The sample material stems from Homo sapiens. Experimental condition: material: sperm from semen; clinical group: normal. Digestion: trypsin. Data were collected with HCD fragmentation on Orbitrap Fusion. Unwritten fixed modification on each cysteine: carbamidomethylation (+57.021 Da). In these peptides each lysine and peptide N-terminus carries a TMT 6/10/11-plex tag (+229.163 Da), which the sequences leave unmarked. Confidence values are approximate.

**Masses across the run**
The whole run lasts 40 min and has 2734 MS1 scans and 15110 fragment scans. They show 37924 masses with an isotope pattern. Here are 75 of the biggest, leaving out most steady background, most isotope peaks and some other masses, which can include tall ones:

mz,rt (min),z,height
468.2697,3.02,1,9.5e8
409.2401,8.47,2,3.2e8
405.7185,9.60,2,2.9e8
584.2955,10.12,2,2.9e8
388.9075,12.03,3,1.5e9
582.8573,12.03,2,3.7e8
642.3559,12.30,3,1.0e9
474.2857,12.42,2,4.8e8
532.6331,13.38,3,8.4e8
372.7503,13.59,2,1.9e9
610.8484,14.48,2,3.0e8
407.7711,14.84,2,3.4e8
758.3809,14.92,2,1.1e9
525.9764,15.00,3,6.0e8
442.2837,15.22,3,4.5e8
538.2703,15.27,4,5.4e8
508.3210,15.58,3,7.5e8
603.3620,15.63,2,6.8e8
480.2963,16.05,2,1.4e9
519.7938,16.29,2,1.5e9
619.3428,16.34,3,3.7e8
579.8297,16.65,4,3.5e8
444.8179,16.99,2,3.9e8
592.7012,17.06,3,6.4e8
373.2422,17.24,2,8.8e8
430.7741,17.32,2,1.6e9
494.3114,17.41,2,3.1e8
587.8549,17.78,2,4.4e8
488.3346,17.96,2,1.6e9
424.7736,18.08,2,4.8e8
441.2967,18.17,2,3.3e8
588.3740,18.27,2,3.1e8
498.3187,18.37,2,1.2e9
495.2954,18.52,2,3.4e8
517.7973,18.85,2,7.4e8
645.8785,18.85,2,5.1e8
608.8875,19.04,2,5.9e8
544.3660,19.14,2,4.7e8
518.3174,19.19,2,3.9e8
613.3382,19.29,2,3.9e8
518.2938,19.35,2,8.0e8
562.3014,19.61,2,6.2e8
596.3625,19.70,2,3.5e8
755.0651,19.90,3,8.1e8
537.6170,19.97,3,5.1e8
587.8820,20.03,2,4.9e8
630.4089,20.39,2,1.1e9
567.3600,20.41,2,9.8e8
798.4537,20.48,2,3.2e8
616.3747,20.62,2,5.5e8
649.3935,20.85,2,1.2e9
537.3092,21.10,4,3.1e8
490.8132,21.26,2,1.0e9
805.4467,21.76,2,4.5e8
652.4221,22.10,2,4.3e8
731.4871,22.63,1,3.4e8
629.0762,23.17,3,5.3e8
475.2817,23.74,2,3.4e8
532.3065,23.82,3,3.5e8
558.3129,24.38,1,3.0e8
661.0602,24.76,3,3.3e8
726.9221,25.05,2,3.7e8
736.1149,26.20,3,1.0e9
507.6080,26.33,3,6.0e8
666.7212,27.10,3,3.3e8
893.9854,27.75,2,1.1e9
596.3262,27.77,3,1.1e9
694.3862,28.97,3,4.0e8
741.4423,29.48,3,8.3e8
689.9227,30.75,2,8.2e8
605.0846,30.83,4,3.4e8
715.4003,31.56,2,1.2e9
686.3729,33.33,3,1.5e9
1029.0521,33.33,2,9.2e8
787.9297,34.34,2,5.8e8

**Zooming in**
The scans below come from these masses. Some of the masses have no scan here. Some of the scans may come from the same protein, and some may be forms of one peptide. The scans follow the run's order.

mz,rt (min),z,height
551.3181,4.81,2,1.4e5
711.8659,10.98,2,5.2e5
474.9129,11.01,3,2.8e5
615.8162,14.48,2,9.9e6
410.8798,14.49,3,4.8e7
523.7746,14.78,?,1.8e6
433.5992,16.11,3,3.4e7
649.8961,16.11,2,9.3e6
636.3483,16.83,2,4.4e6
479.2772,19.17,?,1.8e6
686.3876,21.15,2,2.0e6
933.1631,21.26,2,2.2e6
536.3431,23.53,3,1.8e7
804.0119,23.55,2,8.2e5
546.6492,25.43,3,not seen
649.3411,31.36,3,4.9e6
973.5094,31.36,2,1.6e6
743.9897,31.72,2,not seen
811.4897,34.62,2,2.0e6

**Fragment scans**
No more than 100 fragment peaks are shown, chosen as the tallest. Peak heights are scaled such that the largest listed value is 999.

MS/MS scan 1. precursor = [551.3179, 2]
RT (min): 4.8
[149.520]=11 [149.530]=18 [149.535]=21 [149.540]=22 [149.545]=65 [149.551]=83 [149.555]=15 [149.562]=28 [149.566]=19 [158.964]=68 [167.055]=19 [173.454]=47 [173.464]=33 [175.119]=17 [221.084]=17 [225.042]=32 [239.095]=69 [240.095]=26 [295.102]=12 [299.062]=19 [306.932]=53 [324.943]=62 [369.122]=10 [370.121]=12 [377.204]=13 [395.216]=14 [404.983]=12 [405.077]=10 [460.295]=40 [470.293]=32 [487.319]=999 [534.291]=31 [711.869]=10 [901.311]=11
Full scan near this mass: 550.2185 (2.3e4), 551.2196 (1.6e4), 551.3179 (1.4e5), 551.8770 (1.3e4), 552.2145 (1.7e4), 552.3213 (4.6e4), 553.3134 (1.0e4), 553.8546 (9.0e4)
Best match: not identified

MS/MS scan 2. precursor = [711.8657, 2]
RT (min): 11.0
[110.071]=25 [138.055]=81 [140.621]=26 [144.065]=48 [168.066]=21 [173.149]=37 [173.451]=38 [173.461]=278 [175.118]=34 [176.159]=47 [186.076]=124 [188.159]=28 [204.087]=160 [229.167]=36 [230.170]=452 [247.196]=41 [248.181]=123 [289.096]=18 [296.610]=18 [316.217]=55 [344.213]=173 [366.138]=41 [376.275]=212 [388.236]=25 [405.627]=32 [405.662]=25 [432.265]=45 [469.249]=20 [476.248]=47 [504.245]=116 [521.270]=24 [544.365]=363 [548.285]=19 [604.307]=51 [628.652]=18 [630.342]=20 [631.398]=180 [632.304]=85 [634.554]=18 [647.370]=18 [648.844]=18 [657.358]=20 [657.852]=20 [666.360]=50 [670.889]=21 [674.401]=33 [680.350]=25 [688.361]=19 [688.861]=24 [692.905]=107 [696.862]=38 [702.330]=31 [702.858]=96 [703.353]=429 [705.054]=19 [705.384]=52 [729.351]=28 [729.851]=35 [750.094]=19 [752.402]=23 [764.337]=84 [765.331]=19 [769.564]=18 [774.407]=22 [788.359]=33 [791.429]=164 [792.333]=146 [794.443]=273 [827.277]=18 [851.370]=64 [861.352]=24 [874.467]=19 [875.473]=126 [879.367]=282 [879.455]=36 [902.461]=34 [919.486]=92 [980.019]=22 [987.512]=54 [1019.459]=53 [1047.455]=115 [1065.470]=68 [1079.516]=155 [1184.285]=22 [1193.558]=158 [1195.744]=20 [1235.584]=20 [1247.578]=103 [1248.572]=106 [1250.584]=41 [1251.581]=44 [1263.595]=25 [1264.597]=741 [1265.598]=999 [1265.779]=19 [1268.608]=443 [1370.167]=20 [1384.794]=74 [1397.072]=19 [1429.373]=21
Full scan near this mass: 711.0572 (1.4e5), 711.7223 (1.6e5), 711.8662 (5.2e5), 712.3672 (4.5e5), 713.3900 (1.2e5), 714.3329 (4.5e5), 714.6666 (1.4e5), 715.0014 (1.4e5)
Best match: NCQCSPAK (firm)
Peak identities: 230.170 cleaved tag, 316.217 a1, 344.213 b1, 376.275 y1, 476.248 a2, 504.245 b2, 544.365 y3, 604.307 a3, 631.398 y4, 632.304 b3, 702.858 parent-H2O²⁺, 703.353 parent-NH3²⁺, 764.337 a4, 774.407 y5-NH3, 791.429 y5, 792.333 b4, 851.370 a5, 861.352 b5-H2O, 879.367 b5, 902.461 y6-NH3, 919.486 y6, 1019.459 a7, 1047.455 b7, 1079.516 y7

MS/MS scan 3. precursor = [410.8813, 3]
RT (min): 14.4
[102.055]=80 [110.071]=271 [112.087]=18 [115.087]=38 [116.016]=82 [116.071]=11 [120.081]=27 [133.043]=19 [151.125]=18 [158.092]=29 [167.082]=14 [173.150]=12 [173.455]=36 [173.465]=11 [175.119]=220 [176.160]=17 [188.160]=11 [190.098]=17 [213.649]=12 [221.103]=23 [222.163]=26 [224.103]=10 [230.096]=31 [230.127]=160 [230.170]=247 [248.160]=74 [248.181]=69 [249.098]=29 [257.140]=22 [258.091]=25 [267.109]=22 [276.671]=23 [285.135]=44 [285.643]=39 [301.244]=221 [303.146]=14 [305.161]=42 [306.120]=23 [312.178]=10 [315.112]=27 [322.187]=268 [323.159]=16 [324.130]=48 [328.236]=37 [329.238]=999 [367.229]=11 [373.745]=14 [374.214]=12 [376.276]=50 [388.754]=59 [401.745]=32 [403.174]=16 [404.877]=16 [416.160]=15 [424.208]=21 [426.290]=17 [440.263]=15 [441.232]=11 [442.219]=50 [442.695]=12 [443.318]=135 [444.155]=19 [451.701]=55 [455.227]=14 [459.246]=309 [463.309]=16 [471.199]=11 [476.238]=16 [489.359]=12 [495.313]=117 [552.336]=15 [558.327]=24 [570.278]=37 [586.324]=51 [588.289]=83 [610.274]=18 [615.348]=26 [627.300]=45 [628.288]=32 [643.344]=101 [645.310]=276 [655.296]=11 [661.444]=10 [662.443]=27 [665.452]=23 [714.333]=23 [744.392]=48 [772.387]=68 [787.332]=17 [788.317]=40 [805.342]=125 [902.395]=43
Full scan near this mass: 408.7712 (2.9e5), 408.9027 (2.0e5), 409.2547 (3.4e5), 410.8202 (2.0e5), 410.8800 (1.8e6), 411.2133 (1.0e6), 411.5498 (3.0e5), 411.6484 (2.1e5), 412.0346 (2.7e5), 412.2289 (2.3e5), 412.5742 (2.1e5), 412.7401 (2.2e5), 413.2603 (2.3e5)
Best match: VPCGEHFR (firm)
Peak identities: 102.055 imm. E, 110.071 imm. H, 112.087 imm. R-NH3, 120.081 imm. F, 133.043 imm. C(cam), 158.092 y1-NH3, 175.119 y1, 230.096 PC-CO internal, 230.127 y3²⁺, 230.170 cleaved tag, 249.098 EH-H2O internal, 257.140 HF-CO internal, 258.091 PC internal, 267.109 EH internal, 285.135 HF internal, 285.643 y4-H2O²⁺, 301.244 a1, 305.161 y2-NH3, 306.120 GEH-H2O internal, 315.112 PCG internal, 322.187 y2, 323.159 y5²⁺, 324.130 GEH internal, 329.238 b1, 403.174 y6²⁺, 404.877 parent-H2O³⁺, 426.290 b2, 442.219 y3-NH3, 442.695 y7-H2O²⁺, 444.155 PCGE internal, 451.701 y7²⁺, 455.227 b6²⁺, 459.246 y3, 471.199 GEHF internal, 558.327 a3, 570.278 y4-H2O, 586.324 b3, 588.289 y4, 615.348 a4, 627.300 y5-H2O, 628.288 y5-NH3, 643.344 b4, 645.310 y5, 744.392 a5, 772.387 b5, 787.332 y6-H2O, 788.317 y6-NH3, 805.342 y6, 902.395 y7

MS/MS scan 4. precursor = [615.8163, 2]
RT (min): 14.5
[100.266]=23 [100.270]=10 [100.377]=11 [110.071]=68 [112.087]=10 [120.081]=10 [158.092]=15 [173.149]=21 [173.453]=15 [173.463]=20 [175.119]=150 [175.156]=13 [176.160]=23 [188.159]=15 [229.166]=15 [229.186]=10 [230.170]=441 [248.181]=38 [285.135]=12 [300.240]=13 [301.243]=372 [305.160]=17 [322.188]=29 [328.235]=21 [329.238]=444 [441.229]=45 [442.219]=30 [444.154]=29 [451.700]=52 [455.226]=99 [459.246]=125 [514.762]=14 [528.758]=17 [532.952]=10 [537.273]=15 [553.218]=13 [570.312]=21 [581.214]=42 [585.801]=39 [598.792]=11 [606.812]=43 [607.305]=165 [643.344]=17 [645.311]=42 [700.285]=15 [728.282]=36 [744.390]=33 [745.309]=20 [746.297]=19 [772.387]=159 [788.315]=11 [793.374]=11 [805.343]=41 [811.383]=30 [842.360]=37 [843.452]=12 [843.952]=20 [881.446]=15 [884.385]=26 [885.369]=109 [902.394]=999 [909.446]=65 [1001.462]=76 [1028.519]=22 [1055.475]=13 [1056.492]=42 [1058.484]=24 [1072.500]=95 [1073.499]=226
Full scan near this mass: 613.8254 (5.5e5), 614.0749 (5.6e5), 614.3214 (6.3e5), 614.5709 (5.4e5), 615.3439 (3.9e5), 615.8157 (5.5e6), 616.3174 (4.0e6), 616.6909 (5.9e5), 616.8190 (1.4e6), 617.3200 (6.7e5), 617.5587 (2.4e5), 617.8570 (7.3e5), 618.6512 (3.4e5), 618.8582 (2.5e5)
The same neutral mass as scan 3, at another charge and at about the same time. Shared peaks include that scan's b6²⁺, y1, y2, y3, y5, y6, y7 and y7²⁺.
Best match: VPCGEHFR (firm)
Peak identities: 110.071 imm. H, 112.087 imm. R-NH3, 120.081 imm. F, 158.092 y1-NH3, 175.119 y1, 230.170 cleaved tag, 285.135 HF internal, 301.243 a1, 305.160 y2-NH3, 322.188 y2, 329.238 b1, 442.219 y3-NH3, 444.154 PCGE internal, 451.700 y7²⁺, 455.226 b6²⁺, 459.246 y3, 528.758 b7²⁺, 581.214 PCGEH internal, 606.812 parent-H2O²⁺, 607.305 parent-NH3²⁺, 643.344 b4, 645.311 y5, 728.282 PCGEHF internal, 744.390 a5, 772.387 b5, 788.315 y6-NH3, 805.343 y6, 881.446 a6, 884.385 y7-H2O, 885.369 y7-NH3, 902.394 y7, 909.446 b6

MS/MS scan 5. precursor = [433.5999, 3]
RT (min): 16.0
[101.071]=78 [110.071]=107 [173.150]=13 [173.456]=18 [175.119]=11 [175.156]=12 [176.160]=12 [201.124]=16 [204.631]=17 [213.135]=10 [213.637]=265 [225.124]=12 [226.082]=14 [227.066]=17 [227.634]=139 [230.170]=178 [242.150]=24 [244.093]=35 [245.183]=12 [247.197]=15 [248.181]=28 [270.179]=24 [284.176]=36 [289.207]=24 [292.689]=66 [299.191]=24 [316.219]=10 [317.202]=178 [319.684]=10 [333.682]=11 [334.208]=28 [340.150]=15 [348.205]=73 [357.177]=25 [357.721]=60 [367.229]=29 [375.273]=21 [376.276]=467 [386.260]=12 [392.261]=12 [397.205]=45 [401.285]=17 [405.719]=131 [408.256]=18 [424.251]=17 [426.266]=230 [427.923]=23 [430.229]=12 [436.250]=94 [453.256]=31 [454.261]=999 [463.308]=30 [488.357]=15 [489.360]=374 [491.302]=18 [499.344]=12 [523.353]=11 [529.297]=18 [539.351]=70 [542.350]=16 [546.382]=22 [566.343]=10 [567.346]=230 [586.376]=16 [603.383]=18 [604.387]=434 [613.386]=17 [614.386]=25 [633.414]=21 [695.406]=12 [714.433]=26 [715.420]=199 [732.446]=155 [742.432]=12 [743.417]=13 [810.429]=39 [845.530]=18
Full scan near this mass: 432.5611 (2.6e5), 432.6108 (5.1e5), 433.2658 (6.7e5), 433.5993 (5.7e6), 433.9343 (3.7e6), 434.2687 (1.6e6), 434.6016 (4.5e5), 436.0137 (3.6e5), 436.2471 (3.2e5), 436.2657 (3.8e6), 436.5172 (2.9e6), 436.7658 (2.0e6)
Best match: SHLQDLK (firm)
Peak identities: 101.071 imm. Q, 110.071 imm. H, 227.634 b2²⁺, 230.170 cleaved tag, 242.150 LQ internal, 244.093 QD internal, 245.183 y2²⁺, 284.176 b3²⁺, 289.207 a1, 317.202 b1, 348.205 b4²⁺, 357.177 LQD internal, 357.721 y4-H2O²⁺, 376.276 y1, 397.205 b5-NH3²⁺, 405.719 b5²⁺, 426.266 a2, 427.923 parent-NH3³⁺, 436.250 b2-H2O, 453.256 b6-H2O²⁺, 454.261 b2, 489.360 y2, 539.351 a3, 567.346 b3, 586.376 y3-H2O, 604.387 y3, 695.406 b4, 714.433 y4-H2O, 715.420 y4-NH3, 732.446 y4, 810.429 b5, 845.530 y5

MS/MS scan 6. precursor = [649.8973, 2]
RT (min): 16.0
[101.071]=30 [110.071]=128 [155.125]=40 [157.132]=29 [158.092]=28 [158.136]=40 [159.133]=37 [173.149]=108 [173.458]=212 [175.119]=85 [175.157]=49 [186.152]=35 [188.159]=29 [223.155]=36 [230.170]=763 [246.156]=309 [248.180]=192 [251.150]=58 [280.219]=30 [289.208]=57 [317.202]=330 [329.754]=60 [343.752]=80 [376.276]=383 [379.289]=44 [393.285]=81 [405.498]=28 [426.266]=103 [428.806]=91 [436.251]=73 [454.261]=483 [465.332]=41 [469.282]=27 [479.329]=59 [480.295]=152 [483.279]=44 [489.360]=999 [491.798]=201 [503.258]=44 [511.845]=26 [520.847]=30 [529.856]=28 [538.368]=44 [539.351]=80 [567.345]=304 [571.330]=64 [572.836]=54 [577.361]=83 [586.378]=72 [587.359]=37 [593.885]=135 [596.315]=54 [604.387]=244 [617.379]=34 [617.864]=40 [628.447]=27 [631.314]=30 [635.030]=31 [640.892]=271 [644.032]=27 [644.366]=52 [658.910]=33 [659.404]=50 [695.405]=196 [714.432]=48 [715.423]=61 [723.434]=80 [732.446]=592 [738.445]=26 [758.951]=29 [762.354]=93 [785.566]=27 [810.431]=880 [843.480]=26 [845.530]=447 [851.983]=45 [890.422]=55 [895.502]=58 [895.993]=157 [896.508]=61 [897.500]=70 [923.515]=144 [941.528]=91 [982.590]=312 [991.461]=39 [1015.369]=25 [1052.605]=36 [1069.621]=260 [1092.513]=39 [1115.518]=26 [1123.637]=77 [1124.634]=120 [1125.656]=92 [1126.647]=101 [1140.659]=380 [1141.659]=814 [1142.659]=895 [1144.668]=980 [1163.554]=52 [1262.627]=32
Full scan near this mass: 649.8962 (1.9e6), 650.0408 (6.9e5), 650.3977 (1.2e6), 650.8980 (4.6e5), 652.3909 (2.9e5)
Same neutral mass as scan 5, in a different charge state and at about the same time. Shared peaks include that scan's b3, b4, b5, y1, y2, y3, y4 and y5.
Best match: SHLQDLK (firm)
Peak identities: 101.071 imm. Q, 110.071 imm. H, 223.155 HL-CO internal, 230.170 cleaved tag, 251.150 HL internal, 289.208 a1, 317.202 b1, 376.276 y1, 426.266 a2, 436.251 b2-H2O, 454.261 b2, 489.360 y2, 491.798 y6²⁺, 539.351 a3, 567.345 b3, 586.378 y3-H2O, 587.359 y3-NH3, 604.387 y3, 640.892 parent-H2O²⁺, 695.405 b4, 714.432 y4-H2O, 715.423 y4-NH3, 732.446 y4, 810.431 b5, 845.530 y5, 923.515 b6, 982.590 y6

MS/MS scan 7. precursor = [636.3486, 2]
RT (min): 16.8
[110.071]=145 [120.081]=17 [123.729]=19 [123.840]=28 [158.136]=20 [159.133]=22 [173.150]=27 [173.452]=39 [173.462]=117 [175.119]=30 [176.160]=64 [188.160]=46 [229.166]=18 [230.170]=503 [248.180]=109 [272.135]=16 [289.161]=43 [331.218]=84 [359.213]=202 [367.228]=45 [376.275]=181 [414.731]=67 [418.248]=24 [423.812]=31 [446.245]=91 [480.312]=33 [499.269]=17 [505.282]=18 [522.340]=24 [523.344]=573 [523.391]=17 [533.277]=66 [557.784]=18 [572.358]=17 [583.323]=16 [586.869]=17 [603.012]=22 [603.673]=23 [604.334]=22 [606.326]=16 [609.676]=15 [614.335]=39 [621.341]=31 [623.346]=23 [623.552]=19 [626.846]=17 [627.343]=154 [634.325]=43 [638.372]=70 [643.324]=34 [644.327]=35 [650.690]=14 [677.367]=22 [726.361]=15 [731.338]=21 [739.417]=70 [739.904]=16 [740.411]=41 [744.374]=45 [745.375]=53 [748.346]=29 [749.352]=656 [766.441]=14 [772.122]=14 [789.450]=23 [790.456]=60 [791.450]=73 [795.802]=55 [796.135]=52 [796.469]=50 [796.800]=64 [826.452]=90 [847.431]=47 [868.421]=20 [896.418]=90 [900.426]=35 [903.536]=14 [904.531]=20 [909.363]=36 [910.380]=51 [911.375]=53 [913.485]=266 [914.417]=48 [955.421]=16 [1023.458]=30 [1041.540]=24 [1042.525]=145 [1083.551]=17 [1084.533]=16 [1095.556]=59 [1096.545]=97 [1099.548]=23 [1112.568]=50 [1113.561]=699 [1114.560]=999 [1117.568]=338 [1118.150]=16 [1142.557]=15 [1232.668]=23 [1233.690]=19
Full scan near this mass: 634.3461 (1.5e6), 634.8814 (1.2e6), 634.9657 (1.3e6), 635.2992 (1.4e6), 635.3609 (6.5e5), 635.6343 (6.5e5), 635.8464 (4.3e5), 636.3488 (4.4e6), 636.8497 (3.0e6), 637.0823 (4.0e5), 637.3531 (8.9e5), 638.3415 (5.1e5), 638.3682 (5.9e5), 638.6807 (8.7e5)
Best match: ESSTDFK (firm)
Peak identities: 120.081 imm. F, 230.170 cleaved tag, 331.218 a1, 359.213 b1, 376.275 y1, 418.248 a2, 446.245 b2, 505.282 a3, 523.344 y2, 533.277 b3, 606.326 a4, 621.341 y3-NH3, 627.343 parent-H2O²⁺, 634.325 b4, 638.372 y3, 731.338 b5-H2O, 739.417 y4, 749.352 b5, 826.452 y5, 868.421 a6, 896.418 b6, 913.485 y6

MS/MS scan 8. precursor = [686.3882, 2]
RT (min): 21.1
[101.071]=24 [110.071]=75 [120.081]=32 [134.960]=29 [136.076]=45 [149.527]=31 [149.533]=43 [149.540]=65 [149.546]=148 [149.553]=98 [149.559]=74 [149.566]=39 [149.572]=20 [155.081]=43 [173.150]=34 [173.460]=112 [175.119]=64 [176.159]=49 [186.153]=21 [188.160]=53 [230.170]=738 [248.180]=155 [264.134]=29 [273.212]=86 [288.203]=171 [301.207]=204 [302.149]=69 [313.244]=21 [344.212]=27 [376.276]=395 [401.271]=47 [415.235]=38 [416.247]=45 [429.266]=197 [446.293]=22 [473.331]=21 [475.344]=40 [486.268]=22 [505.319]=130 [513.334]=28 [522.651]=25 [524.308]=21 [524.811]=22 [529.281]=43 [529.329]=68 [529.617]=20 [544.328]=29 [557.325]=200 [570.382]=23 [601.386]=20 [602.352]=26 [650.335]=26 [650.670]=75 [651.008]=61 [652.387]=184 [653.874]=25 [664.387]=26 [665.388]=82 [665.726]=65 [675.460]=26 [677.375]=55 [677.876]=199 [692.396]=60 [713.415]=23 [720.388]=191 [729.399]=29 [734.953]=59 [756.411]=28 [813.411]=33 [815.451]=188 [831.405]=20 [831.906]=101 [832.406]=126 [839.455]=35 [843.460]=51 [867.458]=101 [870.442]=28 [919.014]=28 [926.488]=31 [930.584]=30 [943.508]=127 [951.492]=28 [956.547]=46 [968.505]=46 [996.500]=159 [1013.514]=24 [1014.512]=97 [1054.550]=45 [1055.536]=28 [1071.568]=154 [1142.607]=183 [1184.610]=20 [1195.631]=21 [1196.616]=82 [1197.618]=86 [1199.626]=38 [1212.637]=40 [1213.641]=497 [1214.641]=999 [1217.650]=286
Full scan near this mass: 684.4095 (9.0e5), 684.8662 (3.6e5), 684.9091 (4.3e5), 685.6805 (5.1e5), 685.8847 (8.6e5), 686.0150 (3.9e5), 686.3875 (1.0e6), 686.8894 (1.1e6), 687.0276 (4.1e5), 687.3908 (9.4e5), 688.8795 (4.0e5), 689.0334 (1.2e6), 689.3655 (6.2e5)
Best match: AQQYFEK (firm)
Peak identities: 101.071 imm. Q, 120.081 imm. F, 136.076 imm. Y, 230.170 cleaved tag, 273.212 a1, 301.207 b1, 376.276 y1, 401.271 a2, 429.266 b2, 505.319 y2, 529.329 a3, 557.325 b3, 652.387 y3, 677.876 parent-NH3²⁺, 692.396 a4, 720.388 b4, 815.451 y4, 867.458 b5, 926.488 y5-NH3, 943.508 y5, 968.505 a6, 996.500 b6, 1054.550 y6-NH3, 1071.568 y6

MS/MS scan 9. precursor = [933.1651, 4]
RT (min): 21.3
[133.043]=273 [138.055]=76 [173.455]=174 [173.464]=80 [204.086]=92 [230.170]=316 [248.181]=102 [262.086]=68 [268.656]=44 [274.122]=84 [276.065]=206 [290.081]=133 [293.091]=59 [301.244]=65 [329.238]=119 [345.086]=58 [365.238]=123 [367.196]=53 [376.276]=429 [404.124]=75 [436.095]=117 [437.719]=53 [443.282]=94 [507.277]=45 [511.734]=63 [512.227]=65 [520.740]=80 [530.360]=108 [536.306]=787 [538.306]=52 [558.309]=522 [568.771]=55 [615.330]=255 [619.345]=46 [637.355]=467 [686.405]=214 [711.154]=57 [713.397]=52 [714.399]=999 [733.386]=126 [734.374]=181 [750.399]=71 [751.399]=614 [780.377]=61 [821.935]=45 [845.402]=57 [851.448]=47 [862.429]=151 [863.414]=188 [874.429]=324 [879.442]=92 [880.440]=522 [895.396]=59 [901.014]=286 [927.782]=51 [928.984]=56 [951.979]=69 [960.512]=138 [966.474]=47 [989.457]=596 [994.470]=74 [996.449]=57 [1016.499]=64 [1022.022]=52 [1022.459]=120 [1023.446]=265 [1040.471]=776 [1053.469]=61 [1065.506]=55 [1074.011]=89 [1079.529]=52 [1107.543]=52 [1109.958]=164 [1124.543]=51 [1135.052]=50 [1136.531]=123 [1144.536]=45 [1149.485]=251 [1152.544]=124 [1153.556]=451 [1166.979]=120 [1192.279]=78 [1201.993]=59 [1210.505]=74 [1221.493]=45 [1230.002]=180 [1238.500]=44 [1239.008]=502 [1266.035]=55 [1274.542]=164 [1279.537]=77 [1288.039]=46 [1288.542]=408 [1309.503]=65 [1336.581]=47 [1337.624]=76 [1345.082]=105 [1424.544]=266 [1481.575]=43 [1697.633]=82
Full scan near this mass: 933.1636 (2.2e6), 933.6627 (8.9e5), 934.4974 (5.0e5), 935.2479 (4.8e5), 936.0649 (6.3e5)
Best match: not identified

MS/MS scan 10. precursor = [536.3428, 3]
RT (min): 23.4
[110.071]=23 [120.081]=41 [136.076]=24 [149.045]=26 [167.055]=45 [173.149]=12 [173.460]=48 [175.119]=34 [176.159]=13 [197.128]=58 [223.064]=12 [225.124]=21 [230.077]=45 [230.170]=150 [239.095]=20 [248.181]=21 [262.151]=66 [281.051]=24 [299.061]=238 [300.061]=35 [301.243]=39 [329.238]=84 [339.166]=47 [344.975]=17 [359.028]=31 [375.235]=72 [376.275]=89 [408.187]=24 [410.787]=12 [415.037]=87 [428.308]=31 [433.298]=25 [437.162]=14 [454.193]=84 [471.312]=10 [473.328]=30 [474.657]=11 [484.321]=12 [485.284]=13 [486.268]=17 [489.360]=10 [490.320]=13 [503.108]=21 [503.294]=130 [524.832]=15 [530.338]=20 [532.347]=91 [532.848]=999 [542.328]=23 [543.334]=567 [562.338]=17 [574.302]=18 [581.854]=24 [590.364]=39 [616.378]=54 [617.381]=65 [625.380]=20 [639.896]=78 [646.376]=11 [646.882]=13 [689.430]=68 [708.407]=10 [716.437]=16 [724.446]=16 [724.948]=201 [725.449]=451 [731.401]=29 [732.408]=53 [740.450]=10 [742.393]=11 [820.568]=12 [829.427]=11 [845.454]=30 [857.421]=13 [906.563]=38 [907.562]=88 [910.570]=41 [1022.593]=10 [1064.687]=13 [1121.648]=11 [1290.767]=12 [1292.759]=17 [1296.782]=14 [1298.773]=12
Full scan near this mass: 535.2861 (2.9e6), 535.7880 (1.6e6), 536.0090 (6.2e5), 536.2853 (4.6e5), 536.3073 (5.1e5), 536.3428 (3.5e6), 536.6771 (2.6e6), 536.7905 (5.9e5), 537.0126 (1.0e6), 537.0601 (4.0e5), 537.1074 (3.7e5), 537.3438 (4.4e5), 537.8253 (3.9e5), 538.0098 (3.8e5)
Best match: VVDPFSKK (firm)
Peak identities: 120.081 imm. F, 230.170 cleaved tag, 301.243 a1, 329.238 b1, 376.275 y1, 410.787 y3²⁺, 428.308 b2, 484.321 y4²⁺, 530.338 parent-H2O³⁺, 532.848 y5²⁺, 543.334 b3, 590.364 y6²⁺, 616.378 b7²⁺, 639.896 y7²⁺, 820.568 y3, 1064.687 y5

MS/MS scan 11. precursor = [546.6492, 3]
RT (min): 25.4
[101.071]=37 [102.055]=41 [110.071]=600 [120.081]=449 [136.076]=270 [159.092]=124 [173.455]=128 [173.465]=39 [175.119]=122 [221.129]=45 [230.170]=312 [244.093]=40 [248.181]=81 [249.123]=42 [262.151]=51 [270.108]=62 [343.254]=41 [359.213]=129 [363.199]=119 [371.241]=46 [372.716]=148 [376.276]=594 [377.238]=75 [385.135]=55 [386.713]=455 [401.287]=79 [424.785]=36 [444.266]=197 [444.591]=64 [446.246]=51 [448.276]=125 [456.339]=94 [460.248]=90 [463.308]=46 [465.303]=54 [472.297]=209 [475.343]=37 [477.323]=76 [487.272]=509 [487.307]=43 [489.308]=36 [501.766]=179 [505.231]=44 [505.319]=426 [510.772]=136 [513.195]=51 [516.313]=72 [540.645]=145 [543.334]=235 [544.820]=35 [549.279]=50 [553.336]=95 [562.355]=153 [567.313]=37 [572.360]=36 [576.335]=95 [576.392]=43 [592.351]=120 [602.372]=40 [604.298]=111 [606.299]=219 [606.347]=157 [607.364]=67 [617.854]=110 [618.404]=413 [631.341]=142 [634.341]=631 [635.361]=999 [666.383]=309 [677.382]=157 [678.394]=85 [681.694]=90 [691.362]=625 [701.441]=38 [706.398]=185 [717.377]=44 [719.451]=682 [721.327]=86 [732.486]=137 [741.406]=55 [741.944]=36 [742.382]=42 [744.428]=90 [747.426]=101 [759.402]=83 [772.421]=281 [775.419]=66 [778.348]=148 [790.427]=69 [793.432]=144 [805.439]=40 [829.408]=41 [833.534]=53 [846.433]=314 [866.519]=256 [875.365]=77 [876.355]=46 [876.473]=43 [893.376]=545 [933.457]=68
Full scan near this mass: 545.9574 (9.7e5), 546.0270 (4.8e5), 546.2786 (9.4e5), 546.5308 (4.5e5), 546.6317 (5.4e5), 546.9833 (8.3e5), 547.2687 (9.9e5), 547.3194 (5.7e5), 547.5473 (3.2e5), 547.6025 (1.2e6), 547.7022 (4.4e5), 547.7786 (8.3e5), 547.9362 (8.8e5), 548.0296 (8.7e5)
Best match: EIYHFTLEK (firm)
Peak identities: 102.055 imm. E, 110.071 imm. H, 120.081 imm. F, 136.076 imm. Y, 221.129 FT-CO internal, 230.170 cleaved tag, 249.123 FT internal, 359.213 b1, 376.276 y1, 386.713 b4²⁺, 460.248 b5²⁺, 472.297 b2, 487.307 y2-H2O, 501.766 b6-H2O²⁺, 505.319 y2, 510.772 b6²⁺, 540.645 parent-H2O³⁺, 567.313 b7²⁺, 607.364 a3, 618.404 y3, 635.361 b3, 701.441 y4-H2O, 719.451 y4, 744.428 a4, 772.421 b4, 866.519 y5
Looks chimeric with: EQFLDGDGWTSR [z=3] - 175.119 y1, 262.151 y2, 363.199 y3, 487.272 b2, 549.279 y4, 606.299 y5, 634.341 b3, 721.327 y6, 747.426 b4, 778.348 y7, 893.376 y8

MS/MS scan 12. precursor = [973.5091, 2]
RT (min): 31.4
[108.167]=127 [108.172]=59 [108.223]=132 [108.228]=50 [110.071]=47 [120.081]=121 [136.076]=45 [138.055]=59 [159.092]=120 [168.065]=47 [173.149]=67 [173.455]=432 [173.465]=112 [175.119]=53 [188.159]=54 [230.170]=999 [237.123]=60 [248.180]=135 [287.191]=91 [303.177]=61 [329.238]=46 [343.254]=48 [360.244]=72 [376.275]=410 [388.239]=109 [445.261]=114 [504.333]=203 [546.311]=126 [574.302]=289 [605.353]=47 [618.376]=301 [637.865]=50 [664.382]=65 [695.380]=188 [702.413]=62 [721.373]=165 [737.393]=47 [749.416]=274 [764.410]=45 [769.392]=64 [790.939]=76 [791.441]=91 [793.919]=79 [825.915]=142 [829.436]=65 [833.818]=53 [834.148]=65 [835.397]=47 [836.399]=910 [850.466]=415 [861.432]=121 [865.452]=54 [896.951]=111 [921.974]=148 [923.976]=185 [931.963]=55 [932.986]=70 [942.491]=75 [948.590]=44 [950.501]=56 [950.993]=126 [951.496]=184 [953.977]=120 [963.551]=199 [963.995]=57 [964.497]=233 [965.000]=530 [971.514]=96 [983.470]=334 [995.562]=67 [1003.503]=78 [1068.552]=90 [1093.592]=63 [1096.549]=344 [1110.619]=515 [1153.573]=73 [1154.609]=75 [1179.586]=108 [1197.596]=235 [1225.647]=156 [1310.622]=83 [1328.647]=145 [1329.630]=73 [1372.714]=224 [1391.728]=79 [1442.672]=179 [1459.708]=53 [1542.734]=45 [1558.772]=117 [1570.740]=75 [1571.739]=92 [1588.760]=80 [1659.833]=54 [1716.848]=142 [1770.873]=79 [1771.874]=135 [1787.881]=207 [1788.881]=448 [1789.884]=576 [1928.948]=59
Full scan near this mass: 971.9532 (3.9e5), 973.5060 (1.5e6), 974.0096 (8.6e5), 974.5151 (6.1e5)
Best match: GTGEFDFLTMNQK (firm)
Peak identities: 120.081 imm. F, 230.170 cleaved tag, 287.191 b1, 360.244 a2, 376.275 y1, 388.239 b2, 445.261 b3, 504.333 y2, 546.311 a4, 574.302 b4, 618.376 y3, 721.373 b5, 749.416 y4, 836.399 b6, 850.466 y5, 963.551 y6, 964.497 parent-H2O²⁺, 965.000 parent-NH3²⁺, 983.470 b7, 1068.552 a8, 1093.592 y7-NH3, 1096.549 b8, 1110.619 y7, 1179.586 b9-H2O, 1197.596 b9, 1225.647 y8, 1310.622 b10-H2O, 1328.647 b10, 1372.714 y9, 1442.672 b11, 1558.772 y11, 1570.740 b12, 1571.739 b12 isotope, 1659.833 y12

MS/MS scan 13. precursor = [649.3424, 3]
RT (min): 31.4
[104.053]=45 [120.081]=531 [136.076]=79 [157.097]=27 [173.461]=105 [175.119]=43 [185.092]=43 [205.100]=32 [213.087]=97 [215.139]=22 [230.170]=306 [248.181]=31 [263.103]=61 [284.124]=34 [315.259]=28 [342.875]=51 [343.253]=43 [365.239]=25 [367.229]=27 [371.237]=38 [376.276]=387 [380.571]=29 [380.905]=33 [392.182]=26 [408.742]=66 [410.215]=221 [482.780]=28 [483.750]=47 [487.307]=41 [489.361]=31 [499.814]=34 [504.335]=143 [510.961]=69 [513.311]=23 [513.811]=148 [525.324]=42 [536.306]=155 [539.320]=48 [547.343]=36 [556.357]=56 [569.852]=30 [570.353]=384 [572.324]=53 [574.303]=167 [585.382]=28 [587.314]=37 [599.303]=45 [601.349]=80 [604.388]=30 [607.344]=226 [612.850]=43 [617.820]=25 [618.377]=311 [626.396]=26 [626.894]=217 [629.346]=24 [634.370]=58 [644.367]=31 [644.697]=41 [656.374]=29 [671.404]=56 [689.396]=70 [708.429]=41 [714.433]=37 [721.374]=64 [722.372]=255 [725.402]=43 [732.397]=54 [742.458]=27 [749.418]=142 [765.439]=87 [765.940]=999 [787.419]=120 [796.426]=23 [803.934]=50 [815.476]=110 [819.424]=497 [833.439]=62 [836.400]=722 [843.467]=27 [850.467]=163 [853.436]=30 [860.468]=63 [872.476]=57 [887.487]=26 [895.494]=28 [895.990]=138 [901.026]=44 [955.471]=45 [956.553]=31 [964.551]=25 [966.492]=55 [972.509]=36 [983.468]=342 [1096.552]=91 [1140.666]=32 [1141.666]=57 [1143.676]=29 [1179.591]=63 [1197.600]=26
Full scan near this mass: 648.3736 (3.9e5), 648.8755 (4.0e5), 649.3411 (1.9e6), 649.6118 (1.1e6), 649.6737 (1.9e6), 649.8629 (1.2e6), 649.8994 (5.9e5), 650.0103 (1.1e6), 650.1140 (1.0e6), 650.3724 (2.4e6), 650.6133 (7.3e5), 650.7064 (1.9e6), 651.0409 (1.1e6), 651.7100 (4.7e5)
Same neutral mass as scan 12, in a different charge state and at about the same time. Recurring here: that scan's b7, b8, b9, y1, y2, y3, y4 and y5.
Best match: GTGEFDFLTMNQK (firm)
Peak identities: 104.053 imm. M, 120.081 imm. F, 230.170 cleaved tag, 376.276 y1, 487.307 y2-NH3, 504.335 y2, 574.303 b4, 601.349 y3-NH3, 618.377 y3, 721.374 b5, 732.397 y4-NH3, 749.418 y4, 833.439 y5-NH3, 836.400 b6, 850.467 y5, 955.471 a7, 983.468 b7, 1096.552 b8, 1179.591 b9-H2O, 1197.600 b9

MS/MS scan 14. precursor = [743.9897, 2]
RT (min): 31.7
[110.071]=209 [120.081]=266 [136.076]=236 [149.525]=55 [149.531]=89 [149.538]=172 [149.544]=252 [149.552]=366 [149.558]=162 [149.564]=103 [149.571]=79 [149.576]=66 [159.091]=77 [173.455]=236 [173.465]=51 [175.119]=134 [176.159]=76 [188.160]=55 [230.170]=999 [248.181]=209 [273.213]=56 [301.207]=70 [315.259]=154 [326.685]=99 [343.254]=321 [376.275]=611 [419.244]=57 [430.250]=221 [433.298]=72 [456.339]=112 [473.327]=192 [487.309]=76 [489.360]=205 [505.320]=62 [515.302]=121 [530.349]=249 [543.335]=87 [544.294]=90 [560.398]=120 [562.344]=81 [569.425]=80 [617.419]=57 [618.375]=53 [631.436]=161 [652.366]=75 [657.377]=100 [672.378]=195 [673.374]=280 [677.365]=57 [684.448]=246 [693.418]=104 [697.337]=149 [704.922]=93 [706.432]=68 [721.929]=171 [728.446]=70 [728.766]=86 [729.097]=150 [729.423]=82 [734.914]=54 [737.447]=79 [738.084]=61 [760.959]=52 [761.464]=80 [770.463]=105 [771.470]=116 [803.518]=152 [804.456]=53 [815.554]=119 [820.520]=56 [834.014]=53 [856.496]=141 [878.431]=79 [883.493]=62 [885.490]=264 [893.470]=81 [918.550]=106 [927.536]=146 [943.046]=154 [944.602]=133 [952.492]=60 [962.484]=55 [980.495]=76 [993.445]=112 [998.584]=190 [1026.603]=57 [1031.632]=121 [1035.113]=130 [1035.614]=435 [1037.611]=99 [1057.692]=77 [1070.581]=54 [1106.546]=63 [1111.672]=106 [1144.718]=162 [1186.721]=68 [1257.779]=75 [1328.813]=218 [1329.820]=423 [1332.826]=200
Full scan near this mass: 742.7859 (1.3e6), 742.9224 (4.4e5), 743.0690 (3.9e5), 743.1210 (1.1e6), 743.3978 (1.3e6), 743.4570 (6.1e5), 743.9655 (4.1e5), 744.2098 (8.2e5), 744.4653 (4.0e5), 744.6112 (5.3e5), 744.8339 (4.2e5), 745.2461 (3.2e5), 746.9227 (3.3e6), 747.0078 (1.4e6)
Best match: ILLDSVQLK (good)
Peak identities: 230.170 cleaved tag, 315.259 a1, 343.254 b1, 376.275 y1, 456.339 b2, 489.360 y2, 569.425 b3, 617.419 y3, 684.448 b4, 803.518 y5, 918.550 y6, 1031.632 y7, 1144.718 y8

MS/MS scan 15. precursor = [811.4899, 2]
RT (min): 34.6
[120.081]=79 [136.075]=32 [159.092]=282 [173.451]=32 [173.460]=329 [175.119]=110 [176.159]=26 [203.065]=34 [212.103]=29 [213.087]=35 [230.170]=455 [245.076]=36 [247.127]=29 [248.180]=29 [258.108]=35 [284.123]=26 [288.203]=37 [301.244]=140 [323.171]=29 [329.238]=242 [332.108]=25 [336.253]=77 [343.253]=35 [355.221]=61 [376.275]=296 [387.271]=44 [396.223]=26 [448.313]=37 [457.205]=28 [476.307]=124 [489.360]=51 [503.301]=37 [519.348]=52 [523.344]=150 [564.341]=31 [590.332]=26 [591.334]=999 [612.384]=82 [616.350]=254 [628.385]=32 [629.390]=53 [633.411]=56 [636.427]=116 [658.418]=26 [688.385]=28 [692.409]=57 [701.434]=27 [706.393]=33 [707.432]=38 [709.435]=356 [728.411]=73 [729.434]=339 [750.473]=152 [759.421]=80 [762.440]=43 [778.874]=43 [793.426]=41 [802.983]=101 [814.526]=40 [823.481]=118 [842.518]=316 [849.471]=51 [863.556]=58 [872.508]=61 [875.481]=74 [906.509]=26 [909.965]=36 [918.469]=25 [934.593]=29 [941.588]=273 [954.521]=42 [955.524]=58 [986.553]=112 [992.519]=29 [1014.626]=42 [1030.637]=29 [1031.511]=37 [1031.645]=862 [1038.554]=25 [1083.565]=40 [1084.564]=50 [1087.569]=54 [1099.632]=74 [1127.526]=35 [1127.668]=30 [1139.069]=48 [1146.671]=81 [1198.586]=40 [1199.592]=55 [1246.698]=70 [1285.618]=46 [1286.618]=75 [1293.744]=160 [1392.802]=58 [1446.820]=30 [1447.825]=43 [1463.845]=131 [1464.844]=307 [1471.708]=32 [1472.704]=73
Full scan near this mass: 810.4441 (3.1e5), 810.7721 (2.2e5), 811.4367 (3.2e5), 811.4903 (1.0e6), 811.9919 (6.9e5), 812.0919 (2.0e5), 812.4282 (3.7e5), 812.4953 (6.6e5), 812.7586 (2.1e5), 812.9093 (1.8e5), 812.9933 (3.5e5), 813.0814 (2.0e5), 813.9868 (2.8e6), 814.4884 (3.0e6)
Best match: VFDPALNLFK (firm)
Peak identities: 120.081 imm. F, 213.087 DP internal, 230.170 cleaved tag, 284.123 DPA internal, 301.244 a1, 329.238 b1, 376.275 y1, 396.223 PALN internal, 448.313 a2, 476.307 b2, 523.344 y2, 591.334 b3, 636.427 y3, 688.385 b4, 750.473 y4, 759.421 b5, 802.983 parent-NH3²⁺, 863.556 y5, 872.508 b6, 934.593 y6, 986.553 b7, 1014.626 y7-NH3, 1031.645 y7, 1099.632 b8, 1146.671 y8, 1246.698 b9, 1293.744 y9

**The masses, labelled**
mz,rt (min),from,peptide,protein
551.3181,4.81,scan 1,unassigned,-
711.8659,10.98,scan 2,NCQCSPAK,SLC26A2
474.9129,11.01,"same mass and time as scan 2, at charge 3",NCQCSPAK,SLC26A2
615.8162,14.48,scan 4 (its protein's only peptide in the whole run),VPCGEHFR,FAM209B (rests on one peptide)
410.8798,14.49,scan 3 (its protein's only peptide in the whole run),VPCGEHFR,FAM209B (rests on one peptide)
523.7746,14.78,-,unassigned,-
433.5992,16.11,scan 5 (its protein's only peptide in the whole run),SHLQDLK,SEPTIN12 (rests on one peptide)
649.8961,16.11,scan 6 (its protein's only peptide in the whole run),SHLQDLK,SEPTIN12 (rests on one peptide)
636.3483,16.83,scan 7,ESSTDFK,SLC26A2
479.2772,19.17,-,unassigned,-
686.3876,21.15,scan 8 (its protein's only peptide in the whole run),AQQYFEK,FNBP1 (rests on one peptide)
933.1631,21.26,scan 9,unassigned,-
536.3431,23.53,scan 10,VVDPFSKK,RPS3A
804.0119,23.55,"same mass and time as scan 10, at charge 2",VVDPFSKK,RPS3A
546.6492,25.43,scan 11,EIYHFTLEK,COPS4
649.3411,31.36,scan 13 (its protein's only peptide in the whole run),GTGEFDFLTMNQK,SAXO5 (rests on one peptide)
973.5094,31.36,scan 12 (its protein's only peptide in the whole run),GTGEFDFLTMNQK,SAXO5 (rests on one peptide)
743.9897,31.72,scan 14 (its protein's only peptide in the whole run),ILLDSVQLK,PIKFYVE (rests on one peptide)
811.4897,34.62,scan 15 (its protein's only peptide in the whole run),VFDPALNLFK,UBE3B (rests on one peptide)

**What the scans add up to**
- Scans 2 and 7: 2 peptides of Sulfate transporter (SLC26A2, P50443). These scans cover residues 34-40 and 77-84 of its 739 residues.